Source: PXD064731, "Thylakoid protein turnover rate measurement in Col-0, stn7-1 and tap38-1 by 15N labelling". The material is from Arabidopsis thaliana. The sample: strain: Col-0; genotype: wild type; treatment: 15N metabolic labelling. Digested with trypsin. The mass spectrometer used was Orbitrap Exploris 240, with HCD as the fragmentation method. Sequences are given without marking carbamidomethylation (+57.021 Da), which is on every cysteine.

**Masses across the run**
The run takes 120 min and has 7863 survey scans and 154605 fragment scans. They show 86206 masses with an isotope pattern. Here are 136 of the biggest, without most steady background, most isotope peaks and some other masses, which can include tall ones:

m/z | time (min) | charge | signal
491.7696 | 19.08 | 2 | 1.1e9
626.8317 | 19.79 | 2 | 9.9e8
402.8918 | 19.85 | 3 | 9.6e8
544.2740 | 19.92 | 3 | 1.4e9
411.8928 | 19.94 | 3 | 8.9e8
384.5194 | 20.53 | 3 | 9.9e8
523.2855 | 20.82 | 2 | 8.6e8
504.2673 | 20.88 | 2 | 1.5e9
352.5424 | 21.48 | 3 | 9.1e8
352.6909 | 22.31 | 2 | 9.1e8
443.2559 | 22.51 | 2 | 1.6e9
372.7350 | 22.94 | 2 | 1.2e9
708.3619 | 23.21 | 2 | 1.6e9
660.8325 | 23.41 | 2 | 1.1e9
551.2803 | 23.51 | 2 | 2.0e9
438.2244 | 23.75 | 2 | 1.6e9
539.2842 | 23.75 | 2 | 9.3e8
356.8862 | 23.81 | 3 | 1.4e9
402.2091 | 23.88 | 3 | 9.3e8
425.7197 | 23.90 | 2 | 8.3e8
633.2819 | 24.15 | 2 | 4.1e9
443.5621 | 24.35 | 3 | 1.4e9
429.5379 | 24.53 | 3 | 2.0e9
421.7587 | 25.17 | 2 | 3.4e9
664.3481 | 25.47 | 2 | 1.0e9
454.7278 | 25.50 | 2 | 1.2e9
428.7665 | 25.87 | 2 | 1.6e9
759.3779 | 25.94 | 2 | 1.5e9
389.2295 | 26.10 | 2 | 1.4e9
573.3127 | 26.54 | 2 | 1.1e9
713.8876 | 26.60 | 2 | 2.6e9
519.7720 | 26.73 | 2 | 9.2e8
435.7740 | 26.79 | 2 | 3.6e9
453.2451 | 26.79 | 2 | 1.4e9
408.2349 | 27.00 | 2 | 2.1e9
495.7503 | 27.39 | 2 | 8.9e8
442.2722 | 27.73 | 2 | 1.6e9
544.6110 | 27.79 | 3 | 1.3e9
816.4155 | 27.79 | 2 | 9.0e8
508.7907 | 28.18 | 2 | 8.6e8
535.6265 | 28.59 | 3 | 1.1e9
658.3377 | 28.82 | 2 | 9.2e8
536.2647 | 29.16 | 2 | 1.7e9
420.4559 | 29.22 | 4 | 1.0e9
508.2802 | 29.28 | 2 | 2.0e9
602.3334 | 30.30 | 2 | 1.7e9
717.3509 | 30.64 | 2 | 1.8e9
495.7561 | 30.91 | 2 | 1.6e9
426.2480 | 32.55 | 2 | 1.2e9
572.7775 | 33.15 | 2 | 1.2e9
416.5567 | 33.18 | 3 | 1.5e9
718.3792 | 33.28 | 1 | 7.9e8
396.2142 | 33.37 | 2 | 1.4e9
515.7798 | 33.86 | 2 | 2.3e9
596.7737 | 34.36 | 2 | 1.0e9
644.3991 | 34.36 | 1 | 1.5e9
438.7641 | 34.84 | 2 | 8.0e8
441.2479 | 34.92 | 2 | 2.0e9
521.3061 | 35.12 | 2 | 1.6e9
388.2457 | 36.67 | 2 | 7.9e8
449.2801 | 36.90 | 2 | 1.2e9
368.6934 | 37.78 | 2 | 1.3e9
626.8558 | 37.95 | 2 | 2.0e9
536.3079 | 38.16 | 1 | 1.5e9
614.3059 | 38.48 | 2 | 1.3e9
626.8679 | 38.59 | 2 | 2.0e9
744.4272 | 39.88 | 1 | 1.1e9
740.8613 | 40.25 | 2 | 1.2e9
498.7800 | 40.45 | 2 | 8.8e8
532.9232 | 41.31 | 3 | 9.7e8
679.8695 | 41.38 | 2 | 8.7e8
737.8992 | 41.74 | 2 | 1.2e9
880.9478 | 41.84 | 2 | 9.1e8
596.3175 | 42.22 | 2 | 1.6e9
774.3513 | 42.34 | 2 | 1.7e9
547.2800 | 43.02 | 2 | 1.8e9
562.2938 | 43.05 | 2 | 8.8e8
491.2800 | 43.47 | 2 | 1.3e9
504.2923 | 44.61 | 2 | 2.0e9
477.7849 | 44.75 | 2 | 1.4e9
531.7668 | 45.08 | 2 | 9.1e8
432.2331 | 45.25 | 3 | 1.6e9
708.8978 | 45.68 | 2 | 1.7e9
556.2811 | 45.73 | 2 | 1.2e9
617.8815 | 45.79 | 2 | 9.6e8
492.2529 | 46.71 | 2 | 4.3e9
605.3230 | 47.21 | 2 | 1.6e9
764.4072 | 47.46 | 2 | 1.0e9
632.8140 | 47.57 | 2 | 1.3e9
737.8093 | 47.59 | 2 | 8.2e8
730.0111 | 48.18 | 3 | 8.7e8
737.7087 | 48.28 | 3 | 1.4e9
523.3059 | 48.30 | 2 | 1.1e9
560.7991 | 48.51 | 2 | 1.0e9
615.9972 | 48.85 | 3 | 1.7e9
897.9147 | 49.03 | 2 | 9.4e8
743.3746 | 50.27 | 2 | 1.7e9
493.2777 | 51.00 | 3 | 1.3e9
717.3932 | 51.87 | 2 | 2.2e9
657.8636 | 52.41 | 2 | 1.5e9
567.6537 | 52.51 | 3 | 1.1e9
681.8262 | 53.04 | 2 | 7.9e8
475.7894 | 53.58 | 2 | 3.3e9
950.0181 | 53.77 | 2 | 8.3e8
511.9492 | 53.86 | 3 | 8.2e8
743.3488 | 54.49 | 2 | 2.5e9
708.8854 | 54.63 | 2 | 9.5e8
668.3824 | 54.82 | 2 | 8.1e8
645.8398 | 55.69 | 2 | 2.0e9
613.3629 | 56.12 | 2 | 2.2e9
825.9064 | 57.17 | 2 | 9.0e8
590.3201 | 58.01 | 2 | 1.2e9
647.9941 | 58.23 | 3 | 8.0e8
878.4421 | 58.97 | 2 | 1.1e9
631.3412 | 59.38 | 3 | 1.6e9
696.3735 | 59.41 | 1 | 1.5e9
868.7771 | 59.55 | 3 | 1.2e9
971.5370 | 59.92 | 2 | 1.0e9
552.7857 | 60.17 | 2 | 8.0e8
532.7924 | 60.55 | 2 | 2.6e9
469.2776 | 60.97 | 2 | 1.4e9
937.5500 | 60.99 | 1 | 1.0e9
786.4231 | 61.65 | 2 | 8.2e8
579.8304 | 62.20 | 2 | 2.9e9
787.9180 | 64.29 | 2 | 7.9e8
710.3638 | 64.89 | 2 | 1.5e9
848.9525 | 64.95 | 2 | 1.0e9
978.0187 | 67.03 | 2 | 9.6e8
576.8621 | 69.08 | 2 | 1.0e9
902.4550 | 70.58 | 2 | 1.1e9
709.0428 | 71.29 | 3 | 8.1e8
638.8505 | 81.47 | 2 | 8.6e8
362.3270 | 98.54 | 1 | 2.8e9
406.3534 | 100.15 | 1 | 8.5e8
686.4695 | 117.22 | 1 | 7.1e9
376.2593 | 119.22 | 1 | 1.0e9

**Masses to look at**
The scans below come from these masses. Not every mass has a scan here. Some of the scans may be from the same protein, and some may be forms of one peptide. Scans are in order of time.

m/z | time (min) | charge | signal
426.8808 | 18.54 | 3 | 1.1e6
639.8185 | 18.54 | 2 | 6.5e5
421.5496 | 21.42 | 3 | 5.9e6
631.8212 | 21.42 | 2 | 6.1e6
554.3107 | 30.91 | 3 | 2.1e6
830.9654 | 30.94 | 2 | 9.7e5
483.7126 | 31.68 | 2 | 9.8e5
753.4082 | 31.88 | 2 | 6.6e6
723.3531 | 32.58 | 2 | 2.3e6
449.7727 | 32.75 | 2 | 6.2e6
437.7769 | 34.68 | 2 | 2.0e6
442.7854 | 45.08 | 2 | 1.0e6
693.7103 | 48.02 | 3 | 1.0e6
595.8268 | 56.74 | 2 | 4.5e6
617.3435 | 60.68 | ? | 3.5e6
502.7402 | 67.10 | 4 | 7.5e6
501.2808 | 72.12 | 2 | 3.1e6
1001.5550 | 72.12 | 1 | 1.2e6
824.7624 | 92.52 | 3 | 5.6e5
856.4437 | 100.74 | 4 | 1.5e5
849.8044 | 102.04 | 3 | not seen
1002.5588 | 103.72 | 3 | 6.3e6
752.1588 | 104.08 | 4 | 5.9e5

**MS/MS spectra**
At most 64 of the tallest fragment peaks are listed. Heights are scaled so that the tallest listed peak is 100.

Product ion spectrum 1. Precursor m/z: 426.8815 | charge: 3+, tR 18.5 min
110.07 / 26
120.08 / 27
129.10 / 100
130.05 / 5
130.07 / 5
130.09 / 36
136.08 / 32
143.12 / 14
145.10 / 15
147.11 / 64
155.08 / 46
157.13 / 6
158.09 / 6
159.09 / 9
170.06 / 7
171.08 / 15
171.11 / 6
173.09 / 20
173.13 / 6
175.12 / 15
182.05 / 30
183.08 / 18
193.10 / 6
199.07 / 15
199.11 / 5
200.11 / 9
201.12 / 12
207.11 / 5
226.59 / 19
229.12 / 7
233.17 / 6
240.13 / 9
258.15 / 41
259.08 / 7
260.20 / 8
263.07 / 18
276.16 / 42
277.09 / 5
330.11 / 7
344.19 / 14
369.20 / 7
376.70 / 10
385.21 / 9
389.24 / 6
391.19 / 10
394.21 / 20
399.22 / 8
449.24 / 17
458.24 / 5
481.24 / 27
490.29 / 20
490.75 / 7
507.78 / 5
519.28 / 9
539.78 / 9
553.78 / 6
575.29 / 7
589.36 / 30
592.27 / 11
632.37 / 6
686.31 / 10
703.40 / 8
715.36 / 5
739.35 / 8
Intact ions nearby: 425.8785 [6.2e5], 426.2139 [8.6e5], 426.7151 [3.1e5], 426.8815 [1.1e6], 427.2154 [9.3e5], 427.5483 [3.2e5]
Call: EAVEM[Oxidation]ALKDEK
Estimated probability: 0.99
Close rivals: -
Annotation:
129.10 → y(1)-H2O
147.11 → y(1)
276.16 → y(2)
258.15 → y(2)-H2O
130.09 → y(1)-NH3
481.24 → y(8)-H2O++
173.09 → a(2)
183.08 → b(2)-H2O
391.19 → y(3)
539.78 → y(9)++
519.28 → y(4)
703.40 → y(6)
575.29 → y(10)++
632.37 → y(5)
130.07 → y(2)-NH3++
507.78 → y(9)-CH4SO++

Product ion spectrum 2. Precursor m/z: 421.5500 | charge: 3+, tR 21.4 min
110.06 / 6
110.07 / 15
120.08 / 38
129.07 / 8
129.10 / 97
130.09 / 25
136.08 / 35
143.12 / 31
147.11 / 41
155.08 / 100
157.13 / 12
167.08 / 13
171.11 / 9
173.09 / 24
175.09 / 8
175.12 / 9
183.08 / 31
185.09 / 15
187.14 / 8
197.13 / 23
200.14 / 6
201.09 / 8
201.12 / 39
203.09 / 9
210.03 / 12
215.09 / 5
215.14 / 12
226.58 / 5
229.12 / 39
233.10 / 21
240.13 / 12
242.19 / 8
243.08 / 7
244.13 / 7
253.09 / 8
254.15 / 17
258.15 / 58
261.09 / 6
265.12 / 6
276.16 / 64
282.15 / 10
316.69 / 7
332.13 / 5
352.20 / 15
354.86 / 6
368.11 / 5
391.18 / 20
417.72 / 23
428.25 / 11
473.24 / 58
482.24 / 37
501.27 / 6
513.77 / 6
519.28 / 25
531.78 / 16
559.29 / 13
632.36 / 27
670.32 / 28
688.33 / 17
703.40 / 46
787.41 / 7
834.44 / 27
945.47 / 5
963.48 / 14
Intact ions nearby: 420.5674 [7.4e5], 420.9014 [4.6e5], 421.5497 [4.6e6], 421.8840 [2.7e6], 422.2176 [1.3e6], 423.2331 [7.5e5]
Against scan 1, the neutral mass is about 15.99 Da lighter. The peaks in common include that scan's y(1), y(2), y(3), y(4), y(5) and y(6). Shifted by that mass, divided by the ion's charge: that scan's y(9)++ to 531.78.
Call: EAVEMALKDEK
Estimated probability: 0.99
Close rivals: -
Annotation:
129.10 → y(1)-H2O
276.16 → y(2)
473.24 → y(8)-H2O++
258.15 → y(2)-H2O
703.40 → y(6)
147.11 → y(1)
201.12 → int. VE-CO
229.12 → int. VE
482.24 → y(8)++
183.08 → b(2)-H2O
143.12 → int. AV-CO
834.44 → y(7)
632.36 → y(5)
130.09 → y(1)-NH3
519.28 → y(4)
173.09 → a(2)
417.72 → y(7)++
233.10 → int. EM-CO
391.18 → y(3)
531.78 → y(9)++
352.20 → y(6)++
963.48 → y(8)
428.25 → int. ALKD
282.15 → b(3)-H2O
171.11 → int. AV
203.09 → int. MA
242.19 → int. LK
175.09 → int. MA-CO
201.09 → b(2)
316.69 → y(5)++
243.08 → int. EM-H2O
244.13 → int. KD
501.27 → y(4)-H2O
354.86 → y(9)+++
261.09 → int. EM
945.47 → y(8)-H2O
332.13 → int. EMA

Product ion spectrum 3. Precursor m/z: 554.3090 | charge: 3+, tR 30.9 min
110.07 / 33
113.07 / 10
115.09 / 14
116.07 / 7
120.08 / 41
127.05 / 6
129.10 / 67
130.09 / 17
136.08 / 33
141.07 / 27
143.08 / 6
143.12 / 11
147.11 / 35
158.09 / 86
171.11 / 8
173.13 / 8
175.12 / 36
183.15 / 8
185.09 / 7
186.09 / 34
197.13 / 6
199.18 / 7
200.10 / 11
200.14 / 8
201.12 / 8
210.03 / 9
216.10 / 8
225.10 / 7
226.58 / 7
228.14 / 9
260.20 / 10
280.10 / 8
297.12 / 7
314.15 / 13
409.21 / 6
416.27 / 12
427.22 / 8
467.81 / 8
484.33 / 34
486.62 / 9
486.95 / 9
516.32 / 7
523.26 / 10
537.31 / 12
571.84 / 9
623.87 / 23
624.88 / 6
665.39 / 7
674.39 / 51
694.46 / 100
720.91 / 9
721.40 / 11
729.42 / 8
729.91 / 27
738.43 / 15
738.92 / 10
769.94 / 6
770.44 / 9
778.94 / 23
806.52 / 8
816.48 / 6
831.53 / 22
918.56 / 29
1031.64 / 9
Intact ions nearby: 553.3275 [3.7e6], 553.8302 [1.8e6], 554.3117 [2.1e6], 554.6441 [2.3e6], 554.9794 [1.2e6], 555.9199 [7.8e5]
Call: NAQTSQLSHPLPVLR
Estimated probability: 0.99
Close rivals: -
Annotation:
694.46 → y(6)
158.09 → a(2)
674.39 → y(12)++
175.12 → y(1)
484.33 → y(4)
186.09 → b(2)
110.07 → imm(H)
918.56 → y(8)
729.91 → y(13)-NH3++
623.87 → y(11)++
831.53 → y(7)
738.43 → y(13)++
314.15 → b(3)
416.27 → y(7)++
200.10 → int. AQ
571.84 → y(10)-NH3++
1031.64 → y(9)
729.42 → y(13)-H2O++
216.10 → int. SQ
201.12 → int. LS
173.13 → int. LS-CO
225.10 → int. SH
516.32 → y(9)++
297.12 → b(3)-NH3
665.39 → y(12)-H2O++
197.13 → int. PV

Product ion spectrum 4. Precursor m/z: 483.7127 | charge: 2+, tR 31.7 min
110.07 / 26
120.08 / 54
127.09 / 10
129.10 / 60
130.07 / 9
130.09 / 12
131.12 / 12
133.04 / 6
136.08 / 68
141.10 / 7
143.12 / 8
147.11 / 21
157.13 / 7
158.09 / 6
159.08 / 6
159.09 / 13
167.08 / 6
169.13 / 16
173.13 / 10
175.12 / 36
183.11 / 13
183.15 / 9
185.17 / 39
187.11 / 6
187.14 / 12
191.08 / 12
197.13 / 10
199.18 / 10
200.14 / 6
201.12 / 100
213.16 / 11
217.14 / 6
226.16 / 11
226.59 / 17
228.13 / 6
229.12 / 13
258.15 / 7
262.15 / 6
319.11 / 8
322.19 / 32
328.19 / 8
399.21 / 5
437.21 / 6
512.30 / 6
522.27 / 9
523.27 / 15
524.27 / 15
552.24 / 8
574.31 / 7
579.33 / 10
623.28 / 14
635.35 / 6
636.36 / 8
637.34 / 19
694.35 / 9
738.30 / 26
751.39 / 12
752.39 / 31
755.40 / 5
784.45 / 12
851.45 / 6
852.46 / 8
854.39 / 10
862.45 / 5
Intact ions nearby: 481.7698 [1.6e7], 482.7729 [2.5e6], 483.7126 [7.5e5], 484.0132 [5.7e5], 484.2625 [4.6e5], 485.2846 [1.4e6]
Call: DLDADDFR
Estimated probability: 0.99
Close rivals: -
Annotation:
201.12 → a(2)
120.08 → imm(F)
175.12 → y(1)
322.19 → y(2)
738.30 → y(6)
623.28 → y(5)
229.12 → b(2)
552.24 → y(4)
437.21 → y(3)
158.09 → y(1)-NH3

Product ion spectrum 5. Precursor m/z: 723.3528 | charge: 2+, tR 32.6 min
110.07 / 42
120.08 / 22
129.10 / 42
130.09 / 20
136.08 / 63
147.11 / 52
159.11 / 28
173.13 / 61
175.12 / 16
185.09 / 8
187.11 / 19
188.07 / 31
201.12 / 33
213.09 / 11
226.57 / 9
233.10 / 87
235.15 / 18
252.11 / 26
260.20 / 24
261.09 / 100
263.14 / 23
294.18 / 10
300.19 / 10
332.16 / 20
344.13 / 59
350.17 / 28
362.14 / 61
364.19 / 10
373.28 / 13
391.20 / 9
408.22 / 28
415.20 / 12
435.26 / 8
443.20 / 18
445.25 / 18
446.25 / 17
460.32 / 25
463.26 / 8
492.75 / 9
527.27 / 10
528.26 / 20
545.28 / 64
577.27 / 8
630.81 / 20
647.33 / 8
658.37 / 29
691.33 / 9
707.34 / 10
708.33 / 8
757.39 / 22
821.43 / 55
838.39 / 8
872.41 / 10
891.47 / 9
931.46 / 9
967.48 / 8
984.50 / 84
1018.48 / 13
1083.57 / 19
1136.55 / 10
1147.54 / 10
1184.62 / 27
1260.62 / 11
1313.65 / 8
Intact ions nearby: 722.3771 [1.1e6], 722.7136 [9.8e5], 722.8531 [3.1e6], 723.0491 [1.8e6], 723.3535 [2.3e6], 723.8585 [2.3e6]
Call: METVYYIHNFK picked at isotope +1
Estimated probability: 0.99
Close rivals: -
Annotation:
261.09 → b(2)
233.10 → a(2)
984.50 → y(7)
545.28 → y(4)
136.08 → imm(Y)
362.14 → b(3)
173.13 → int. TV-CO
344.13 → b(3)-H2O
821.43 → y(6)
147.11 → y(1)
129.10 → y(1)-H2O
110.07 → imm(H)
201.12 → int. TV
658.37 → y(5)
408.22 → y(3)
1184.62 → y(9)
252.11 → int. HN
263.14 → int. VY
120.08 → imm(F)
528.26 → y(4)-NH3
130.09 → y(1)-NH3
1083.57 → y(8)
443.20 → b(4)-H2O
235.15 → int. VY-CO
364.19 → int. TVY
294.18 → y(2)
391.20 → y(3)-NH3
492.75 → y(7)++
967.48 → y(7)-NH3
1313.65 → y(10)

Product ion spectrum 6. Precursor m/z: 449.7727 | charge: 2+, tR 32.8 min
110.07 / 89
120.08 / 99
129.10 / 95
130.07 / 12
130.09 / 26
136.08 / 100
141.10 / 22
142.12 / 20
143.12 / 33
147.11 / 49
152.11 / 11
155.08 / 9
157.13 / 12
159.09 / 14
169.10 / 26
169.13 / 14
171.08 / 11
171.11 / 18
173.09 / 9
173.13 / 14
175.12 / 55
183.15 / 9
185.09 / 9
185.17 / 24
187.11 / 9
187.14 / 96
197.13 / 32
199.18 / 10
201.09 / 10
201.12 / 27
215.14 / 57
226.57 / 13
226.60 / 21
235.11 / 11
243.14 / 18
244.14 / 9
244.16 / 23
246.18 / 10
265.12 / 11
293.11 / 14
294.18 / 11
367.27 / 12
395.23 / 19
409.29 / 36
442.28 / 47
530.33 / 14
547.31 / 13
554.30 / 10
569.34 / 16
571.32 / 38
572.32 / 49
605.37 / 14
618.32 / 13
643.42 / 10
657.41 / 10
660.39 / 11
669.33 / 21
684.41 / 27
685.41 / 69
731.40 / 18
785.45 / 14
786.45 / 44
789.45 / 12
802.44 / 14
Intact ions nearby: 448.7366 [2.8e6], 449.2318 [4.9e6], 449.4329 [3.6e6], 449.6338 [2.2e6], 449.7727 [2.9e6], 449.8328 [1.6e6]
Call: LTIEGPLR
Estimated probability: 0.99
Close rivals: -
Annotation:
187.14 → a(2)
215.14 → b(2)
175.12 → y(1)
442.28 → y(4)
571.32 → y(5)
197.13 → b(2)-H2O
684.41 → y(6)
785.45 → y(7)
554.30 → y(5)-NH3

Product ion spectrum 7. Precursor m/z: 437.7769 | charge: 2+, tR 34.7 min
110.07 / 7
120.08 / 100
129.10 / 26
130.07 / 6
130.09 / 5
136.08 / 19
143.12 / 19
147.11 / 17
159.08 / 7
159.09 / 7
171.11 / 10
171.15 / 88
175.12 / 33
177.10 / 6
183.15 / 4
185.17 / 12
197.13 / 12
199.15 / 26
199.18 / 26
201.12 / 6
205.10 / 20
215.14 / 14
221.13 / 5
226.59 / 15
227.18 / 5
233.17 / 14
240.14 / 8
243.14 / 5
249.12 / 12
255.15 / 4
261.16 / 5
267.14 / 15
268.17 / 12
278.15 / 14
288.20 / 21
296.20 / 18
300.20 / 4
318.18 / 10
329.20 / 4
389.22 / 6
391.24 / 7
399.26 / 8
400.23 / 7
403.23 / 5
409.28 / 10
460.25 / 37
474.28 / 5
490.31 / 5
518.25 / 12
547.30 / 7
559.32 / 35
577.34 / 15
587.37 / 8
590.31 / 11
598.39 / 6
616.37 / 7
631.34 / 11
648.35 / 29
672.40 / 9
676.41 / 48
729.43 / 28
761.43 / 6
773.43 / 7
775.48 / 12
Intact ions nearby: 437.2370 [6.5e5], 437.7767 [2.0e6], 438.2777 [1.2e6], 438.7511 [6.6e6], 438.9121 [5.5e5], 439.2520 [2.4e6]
Call: VVVSVLMK
Estimated probability: 0.99
Close rivals: -
Annotation:
171.15 → a(2)
676.41 → y(6)
129.10 → y(1)-H2O
199.15 → b(2)
147.11 → y(1)
577.34 → y(5)
278.15 → y(2)
775.48 → y(7)
399.26 → int. VSVL
391.24 → y(3)
130.09 → y(1)-NH3
490.31 → y(4)
Probably co-isolated: LLTFAGPR/2 at m/z 437.76, with y(1) 175.12, b(2) 227.18, y(3) 329.20, y(4) 400.23, y(5) 547.30, y(6) 648.35

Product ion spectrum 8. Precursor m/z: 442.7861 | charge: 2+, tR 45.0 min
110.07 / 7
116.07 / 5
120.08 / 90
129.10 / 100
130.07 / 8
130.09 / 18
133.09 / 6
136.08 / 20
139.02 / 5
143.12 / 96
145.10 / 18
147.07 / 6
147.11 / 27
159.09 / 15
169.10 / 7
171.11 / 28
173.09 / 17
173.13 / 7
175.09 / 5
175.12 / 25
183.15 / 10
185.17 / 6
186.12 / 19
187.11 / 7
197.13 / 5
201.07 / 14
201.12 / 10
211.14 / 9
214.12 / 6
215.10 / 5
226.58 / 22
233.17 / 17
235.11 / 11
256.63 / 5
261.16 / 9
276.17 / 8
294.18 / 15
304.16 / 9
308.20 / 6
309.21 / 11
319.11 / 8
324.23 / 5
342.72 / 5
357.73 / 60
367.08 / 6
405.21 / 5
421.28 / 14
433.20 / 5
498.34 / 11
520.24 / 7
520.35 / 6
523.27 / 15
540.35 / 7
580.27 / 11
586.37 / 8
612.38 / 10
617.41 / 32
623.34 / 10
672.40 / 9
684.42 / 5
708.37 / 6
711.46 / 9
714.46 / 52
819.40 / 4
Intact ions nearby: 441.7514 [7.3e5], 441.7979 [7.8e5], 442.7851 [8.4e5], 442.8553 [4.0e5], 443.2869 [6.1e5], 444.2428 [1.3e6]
Call: AVPPLLFK
Estimated probability: 0.98
Close rivals: -
Annotation:
129.10 → y(1)-H2O
143.12 → a(2)
120.08 → imm(F)
357.73 → y(6)++
714.46 → y(6)
617.41 → y(5)
171.11 → b(2)
147.11 → y(1)
130.09 → y(1)-NH3
233.17 → int. LF-CO
294.18 → y(2)
421.28 → int. PPLL
309.21 → y(5)++
183.15 → int. PL-CO
261.16 → int. LF
211.14 → int. PL
276.17 → y(2)-H2O
308.20 → int. PPL
324.23 → int. PLL
197.13 → int. VP

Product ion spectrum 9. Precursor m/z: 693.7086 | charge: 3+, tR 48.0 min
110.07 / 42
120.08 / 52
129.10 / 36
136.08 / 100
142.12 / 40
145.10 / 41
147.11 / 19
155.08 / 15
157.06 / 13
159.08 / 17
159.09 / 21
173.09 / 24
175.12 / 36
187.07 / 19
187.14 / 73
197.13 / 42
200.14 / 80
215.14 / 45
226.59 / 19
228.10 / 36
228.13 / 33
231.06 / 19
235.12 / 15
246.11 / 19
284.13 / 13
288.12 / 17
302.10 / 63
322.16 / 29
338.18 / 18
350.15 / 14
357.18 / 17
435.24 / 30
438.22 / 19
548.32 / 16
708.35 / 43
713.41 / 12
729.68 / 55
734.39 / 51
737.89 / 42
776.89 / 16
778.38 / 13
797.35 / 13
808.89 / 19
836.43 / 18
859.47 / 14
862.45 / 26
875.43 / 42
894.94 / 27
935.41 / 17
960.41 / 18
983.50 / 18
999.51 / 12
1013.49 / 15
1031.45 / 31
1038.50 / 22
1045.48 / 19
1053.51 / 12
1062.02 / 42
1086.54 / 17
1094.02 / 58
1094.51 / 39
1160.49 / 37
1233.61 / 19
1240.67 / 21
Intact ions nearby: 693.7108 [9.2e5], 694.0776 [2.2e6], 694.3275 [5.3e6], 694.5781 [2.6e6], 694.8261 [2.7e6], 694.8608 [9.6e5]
Call: SSAVFIPHGPGAVSDVAAQIR
Estimated probability: 0.90
Close rivals: -
Annotation:
120.08 → imm(F)
110.07 → imm(H)
737.89 → y(15)++
175.12 → y(1)
228.10 → b(3)-H2O
1240.67 → y(13)
246.11 → b(3)
859.47 → y(8)
157.06 → b(2)-H2O
Probably co-isolated: ITADDAPGETWHM[Oxidation]VFSHQGEIPYR/4 at m/z 694.07, with b(2) 215.14, y(2) 338.18, y(3) 435.24, y(4) 548.32, y(6) 734.39, y(9) 1086.54, y(10) 1233.61

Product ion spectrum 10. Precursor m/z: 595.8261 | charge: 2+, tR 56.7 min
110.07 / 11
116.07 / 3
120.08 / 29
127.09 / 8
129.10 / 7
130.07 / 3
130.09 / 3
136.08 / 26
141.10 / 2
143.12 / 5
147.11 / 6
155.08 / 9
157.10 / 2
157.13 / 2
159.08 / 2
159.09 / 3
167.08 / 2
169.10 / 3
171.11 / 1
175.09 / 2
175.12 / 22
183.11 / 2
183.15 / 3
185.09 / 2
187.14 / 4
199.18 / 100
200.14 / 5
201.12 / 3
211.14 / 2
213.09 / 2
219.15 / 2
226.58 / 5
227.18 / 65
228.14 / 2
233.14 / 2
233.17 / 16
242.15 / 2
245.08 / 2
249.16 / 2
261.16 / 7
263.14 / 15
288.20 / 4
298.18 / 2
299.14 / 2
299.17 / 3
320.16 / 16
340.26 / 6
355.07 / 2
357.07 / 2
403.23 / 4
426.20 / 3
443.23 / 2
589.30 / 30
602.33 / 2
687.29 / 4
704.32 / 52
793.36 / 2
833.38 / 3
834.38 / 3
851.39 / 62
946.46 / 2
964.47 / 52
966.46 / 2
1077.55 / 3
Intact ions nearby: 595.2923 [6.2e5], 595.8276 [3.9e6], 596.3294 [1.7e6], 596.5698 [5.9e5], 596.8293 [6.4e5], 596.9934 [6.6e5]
Call: LIIFN[Deamidated]GELDR
Estimated probability: 0.99
Close rivals: -
Annotation:
199.18 → a(2)
227.18 → b(2)
851.39 → y(7)
704.32 → y(6)
964.47 → y(8)
589.30 → y(5)
120.08 → imm(F)
175.12 → y(1)
233.17 → int. IF-CO
261.16 → int. IF
340.26 → b(3)
403.23 → y(3)
687.29 → y(6)-NH3
1077.55 → y(9)
833.38 → y(7)-H2O
426.20 → y(7)++

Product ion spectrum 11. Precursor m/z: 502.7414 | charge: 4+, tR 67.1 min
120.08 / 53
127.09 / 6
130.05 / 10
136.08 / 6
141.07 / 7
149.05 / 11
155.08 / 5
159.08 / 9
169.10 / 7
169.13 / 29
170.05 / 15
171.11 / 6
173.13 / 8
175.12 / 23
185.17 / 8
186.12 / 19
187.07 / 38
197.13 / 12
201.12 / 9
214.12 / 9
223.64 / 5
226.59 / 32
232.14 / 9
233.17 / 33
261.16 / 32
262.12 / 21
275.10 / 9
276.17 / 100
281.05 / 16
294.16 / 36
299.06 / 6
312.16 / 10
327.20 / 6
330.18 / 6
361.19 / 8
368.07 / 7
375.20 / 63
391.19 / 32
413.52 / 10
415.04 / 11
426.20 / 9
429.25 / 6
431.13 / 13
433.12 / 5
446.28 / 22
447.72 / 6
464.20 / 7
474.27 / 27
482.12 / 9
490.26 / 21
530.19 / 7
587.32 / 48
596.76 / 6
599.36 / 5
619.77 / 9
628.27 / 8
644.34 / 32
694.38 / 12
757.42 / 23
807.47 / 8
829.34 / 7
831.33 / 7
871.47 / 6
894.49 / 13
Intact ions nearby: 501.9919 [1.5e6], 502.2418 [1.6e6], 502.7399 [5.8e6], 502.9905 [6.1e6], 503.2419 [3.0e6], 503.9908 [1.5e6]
Call: not identified

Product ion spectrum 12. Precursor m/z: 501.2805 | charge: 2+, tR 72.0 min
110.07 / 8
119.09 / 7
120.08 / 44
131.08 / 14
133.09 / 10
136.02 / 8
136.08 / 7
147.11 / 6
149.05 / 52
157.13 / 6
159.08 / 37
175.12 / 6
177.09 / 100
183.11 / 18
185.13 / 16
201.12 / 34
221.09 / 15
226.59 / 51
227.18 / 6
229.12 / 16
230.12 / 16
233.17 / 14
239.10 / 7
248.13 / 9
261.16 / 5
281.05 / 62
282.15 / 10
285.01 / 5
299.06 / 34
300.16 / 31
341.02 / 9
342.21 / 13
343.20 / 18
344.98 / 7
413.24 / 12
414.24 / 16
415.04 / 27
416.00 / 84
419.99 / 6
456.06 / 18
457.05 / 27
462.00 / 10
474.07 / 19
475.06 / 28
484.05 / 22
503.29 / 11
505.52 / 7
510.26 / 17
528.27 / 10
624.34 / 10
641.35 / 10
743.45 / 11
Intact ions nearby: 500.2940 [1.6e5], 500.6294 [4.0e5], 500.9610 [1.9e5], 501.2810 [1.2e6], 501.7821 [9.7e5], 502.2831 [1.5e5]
Call: EVALDILASA
Estimated probability: 0.99
Close rivals: -
Annotation:
177.09 → y(2)
159.08 → y(2)-H2O
201.12 → a(2)
300.16 → b(3)
343.20 → y(4)-H2O
510.26 → b(5)-H2O
229.12 → b(2)
230.12 → y(3)-H2O
342.21 → int. LDI
413.24 → b(4)
528.27 → b(5)
282.15 → b(3)-H2O
641.35 → b(6)
248.13 → y(3)

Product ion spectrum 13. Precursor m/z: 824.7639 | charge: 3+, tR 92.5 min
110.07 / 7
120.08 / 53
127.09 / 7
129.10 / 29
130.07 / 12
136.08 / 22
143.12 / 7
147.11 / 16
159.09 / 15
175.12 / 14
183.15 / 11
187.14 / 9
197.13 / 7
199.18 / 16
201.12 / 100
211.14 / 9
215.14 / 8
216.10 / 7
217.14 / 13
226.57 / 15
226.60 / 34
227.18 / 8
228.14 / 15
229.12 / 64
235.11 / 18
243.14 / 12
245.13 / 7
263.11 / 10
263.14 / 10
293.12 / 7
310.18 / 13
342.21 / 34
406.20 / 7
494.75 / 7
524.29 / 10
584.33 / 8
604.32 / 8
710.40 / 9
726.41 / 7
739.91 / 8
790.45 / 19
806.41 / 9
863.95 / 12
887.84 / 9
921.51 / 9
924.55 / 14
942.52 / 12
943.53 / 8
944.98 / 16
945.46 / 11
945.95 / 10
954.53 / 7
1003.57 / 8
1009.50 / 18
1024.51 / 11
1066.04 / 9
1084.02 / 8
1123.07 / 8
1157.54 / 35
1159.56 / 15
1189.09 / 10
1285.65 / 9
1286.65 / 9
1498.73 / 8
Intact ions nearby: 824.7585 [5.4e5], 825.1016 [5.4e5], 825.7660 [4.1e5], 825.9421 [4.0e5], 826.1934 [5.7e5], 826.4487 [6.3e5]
Call: DILLEYVQNVKPEFMEMFVK
Estimated probability: 0.99
Close rivals: -
Annotation:
201.12 → a(2)
229.12 → b(2)
120.08 → imm(F)
1157.54 → y(9)
342.21 → b(3)
129.10 → y(1)-H2O
136.08 → imm(Y)
1009.50 → y(16)++
944.98 → y(15)++
199.18 → int. IL-CO
147.11 → y(1)
228.14 → int. VQ
243.14 → int. LE
263.14 → int. YV
524.29 → y(4)
1066.04 → y(17)++
1286.65 → y(10) 13C
1285.65 → y(10)
584.33 → b(5)
1498.73 → y(12)
215.14 → int. LE-CO
227.18 → int. IL
406.20 → int. LEY
293.12 → int. EY
197.13 → y(3)++

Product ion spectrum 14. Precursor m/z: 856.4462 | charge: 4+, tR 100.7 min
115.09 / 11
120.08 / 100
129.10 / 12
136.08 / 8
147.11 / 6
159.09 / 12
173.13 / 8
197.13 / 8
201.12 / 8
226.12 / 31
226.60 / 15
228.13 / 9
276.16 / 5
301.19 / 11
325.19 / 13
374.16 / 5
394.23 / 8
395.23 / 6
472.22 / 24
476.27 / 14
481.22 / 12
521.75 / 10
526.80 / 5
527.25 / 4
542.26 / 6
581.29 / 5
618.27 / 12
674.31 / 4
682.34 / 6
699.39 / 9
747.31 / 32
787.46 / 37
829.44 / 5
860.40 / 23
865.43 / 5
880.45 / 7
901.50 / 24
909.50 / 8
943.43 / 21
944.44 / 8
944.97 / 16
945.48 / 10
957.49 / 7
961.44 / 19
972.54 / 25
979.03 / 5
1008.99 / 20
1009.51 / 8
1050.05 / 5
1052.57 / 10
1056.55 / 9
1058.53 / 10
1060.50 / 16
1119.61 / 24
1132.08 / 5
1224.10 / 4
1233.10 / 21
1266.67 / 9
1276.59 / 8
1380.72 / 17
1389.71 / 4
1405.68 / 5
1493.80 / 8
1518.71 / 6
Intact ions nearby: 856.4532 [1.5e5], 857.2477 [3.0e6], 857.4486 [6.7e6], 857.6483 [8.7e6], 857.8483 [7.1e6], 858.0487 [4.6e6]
Call: unassigned
Some peaks fit a peptide that may have been co-isolated: RNDTMELTVTDIEKLEQVFSDPQVLNFFANPTITVEK/5 at m/z 857.25, with y(1) 147.11, y(2) 276.16, y(4) 476.27, b(5) 618.27, b(6) 747.31, y(7) 787.46, b(7) 860.40, y(8) 901.50, b(8) 961.44, y(9) 972.54, b(9) 1060.50, y(10) 1119.61, y(11) 1266.67, b(11) 1276.59, y(12) 1380.72, y(13) 1493.80, b(13) 1518.71

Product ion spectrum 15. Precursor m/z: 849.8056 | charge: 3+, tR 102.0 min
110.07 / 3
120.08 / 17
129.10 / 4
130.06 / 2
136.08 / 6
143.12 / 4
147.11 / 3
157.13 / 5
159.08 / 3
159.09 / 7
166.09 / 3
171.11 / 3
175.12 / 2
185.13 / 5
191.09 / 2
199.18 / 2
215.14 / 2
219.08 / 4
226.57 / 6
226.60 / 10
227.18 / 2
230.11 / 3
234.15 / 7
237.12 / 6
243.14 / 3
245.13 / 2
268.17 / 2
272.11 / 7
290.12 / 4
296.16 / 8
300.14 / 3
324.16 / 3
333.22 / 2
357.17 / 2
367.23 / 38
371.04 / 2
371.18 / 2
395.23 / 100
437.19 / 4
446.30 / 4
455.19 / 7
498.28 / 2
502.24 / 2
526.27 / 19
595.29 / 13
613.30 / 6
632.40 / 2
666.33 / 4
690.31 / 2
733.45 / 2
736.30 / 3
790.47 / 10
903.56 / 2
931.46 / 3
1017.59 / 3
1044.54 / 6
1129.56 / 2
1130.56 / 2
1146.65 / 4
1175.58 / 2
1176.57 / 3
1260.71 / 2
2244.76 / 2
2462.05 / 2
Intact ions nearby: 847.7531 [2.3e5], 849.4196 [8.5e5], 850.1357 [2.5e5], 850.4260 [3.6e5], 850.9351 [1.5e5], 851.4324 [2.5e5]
Call: ALLGSMTEQIMLLENIGTSVLVSK
Estimated probability: 0.99
Close rivals: -
Annotation:
790.47 → y(8)
234.15 → y(2)
1044.54 → b(10)
185.13 → b(2)
157.13 → a(2)
129.10 → y(1)-H2O
1146.65 → y(11)
446.30 → y(4)
931.46 → b(9)
1017.59 → y(10)
147.11 → y(1)
1175.58 → b(11)
733.45 → y(7)
632.40 → y(6)
333.22 → y(3)
903.56 → y(9)
215.14 → y(4)-NH3++

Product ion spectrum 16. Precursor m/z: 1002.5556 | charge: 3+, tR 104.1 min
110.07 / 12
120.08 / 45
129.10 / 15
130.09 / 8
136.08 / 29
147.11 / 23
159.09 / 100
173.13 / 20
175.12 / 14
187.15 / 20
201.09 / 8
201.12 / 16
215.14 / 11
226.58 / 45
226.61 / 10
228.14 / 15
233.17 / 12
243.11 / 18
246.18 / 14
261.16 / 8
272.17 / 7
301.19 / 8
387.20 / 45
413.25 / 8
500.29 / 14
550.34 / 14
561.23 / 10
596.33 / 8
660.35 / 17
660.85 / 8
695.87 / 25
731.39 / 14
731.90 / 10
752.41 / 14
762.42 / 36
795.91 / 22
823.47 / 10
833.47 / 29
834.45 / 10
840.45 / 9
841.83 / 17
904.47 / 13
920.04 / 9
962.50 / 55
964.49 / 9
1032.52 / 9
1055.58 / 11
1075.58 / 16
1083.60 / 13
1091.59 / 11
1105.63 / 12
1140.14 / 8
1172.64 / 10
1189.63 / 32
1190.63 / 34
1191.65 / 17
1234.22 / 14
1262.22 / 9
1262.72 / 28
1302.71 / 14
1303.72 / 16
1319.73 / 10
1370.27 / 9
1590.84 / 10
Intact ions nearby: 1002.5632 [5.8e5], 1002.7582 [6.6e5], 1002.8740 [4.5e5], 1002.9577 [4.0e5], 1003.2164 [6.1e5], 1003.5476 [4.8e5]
Call: NQLSDLHGLLVEAAEILNIEAPDLYVR
Estimated probability: 0.90
Close rivals: -
Annotation:
962.50 → y(8)
762.42 → y(6)
1190.63 → y(10) 13C
1189.63 → y(10)
136.08 → imm(Y)
695.87 → b(13)++
795.91 → b(15)++
243.11 → b(2)
660.35 → b(12)++
1075.58 → y(9)
1303.72 → y(11) 13C
1302.71 → y(11)
175.12 → y(1)
731.39 → b(14)++
550.34 → y(4)
110.07 → imm(H)
1091.59 → b(10)
1172.64 → b(11)-H2O

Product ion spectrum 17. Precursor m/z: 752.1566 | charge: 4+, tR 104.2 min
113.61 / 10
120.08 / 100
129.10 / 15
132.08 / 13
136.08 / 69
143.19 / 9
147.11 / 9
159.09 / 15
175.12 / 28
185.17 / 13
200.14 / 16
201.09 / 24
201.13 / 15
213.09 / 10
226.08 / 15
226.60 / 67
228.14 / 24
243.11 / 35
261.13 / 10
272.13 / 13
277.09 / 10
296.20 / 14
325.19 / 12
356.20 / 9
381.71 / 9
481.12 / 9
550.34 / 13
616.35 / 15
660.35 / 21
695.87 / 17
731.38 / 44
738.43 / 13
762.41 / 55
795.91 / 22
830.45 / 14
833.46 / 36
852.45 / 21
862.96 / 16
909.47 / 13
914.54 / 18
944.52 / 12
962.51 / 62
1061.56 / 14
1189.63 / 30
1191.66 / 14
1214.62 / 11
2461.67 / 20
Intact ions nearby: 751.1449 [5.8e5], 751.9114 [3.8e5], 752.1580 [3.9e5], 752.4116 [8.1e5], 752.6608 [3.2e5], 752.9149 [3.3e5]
The same neutral mass as scan 16, in a different charge state and at about the same time. The peaks in common include that scan's b(13)++, b(14)++, b(15)++, y(1), y(4), y(6), y(8) and y(10).
Call: NQLSDLHGLLVEAAEILNIEAPDLYVR
Estimated probability: 0.99
Close rivals: -
Annotation:
136.08 → imm(Y)
962.51 → y(8)
762.41 → y(6)
731.38 → b(14)++
833.46 → y(7)
243.11 → b(2)
1189.63 → y(10)
175.12 → y(1)
201.09 → int. EA
228.14 → int. LN
795.91 → b(15)++
852.45 → b(16)++
660.35 → b(12)++
695.87 → b(13)++
200.14 → int. LN-CO
226.08 → b(2)-NH3
201.13 → int. LS
550.34 → y(4)
272.13 → int. EAA
213.09 → int. PD
356.20 → b(3)
381.71 → y(6)++

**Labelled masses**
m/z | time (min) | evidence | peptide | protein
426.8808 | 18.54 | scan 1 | EAVEM[Oxidation]ALKDEK | hypothetical protein (A0A178UIU7)
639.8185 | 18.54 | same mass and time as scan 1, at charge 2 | EAVEM[Oxidation]ALKDEK | hypothetical protein (A0A178UIU7)
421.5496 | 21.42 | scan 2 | EAVEMALKDEK | hypothetical protein (A0A178UIU7)
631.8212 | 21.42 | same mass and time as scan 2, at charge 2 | EAVEMALKDEK | hypothetical protein (A0A178UIU7)
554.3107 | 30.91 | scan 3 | NAQTSQLSHPLPVLR | PGM48
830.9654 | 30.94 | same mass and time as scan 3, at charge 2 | NAQTSQLSHPLPVLR | PGM48
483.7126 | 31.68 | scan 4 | DLDADDFR | PGM48
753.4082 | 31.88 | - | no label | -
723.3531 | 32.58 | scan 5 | METVYYIHNFK picked at isotope +1 | hypothetical protein (A0A178UIU7)
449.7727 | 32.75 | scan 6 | LTIEGPLR | PAP9
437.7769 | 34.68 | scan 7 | VVVSVLMK | PGM48
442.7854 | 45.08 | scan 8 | AVPPLLFK | PGM48
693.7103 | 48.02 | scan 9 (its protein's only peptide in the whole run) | SSAVFIPHGPGAVSDVAAQIR | HIR3 (rests on one peptide)
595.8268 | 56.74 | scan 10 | LIIFN[Deamidated]GELDR | hypothetical protein (A0A178UIU7)
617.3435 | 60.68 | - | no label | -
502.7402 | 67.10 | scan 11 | no label | -
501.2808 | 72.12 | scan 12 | EVALDILASA | hypothetical protein (A0A178UIU7)
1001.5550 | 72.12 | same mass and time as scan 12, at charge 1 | EVALDILASA | hypothetical protein (A0A178UIU7)
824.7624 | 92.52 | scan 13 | DILLEYVQNVKPEFMEMFVK | F24D7.19
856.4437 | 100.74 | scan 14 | no label | -
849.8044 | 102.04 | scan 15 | ALLGSMTEQIMLLENIGTSVLVSK | PGM48
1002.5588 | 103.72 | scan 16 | NQLSDLHGLLVEAAEILNIEAPDLYVR | PGM48
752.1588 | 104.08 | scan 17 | NQLSDLHGLLVEAAEILNIEAPDLYVR | PGM48

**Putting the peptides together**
- Scans 1, 2, 5, 10 and 12: 4 peptides of hypothetical protein (At5g48790, A0A178UIU7). These scans cover residues 80-90, 224-233, 258-268 and 307-316 of its 316 residues.
- Scans 3, 4, 7, 8, 15, 16 and 17: 6 peptides of Plastoglobule-localized metallopeptidase 48, chloroplastic (PGM48, Q9LSC4). These scans cover residues 63-78, 101-151, 256-263 and 301-315 of its 344 residues.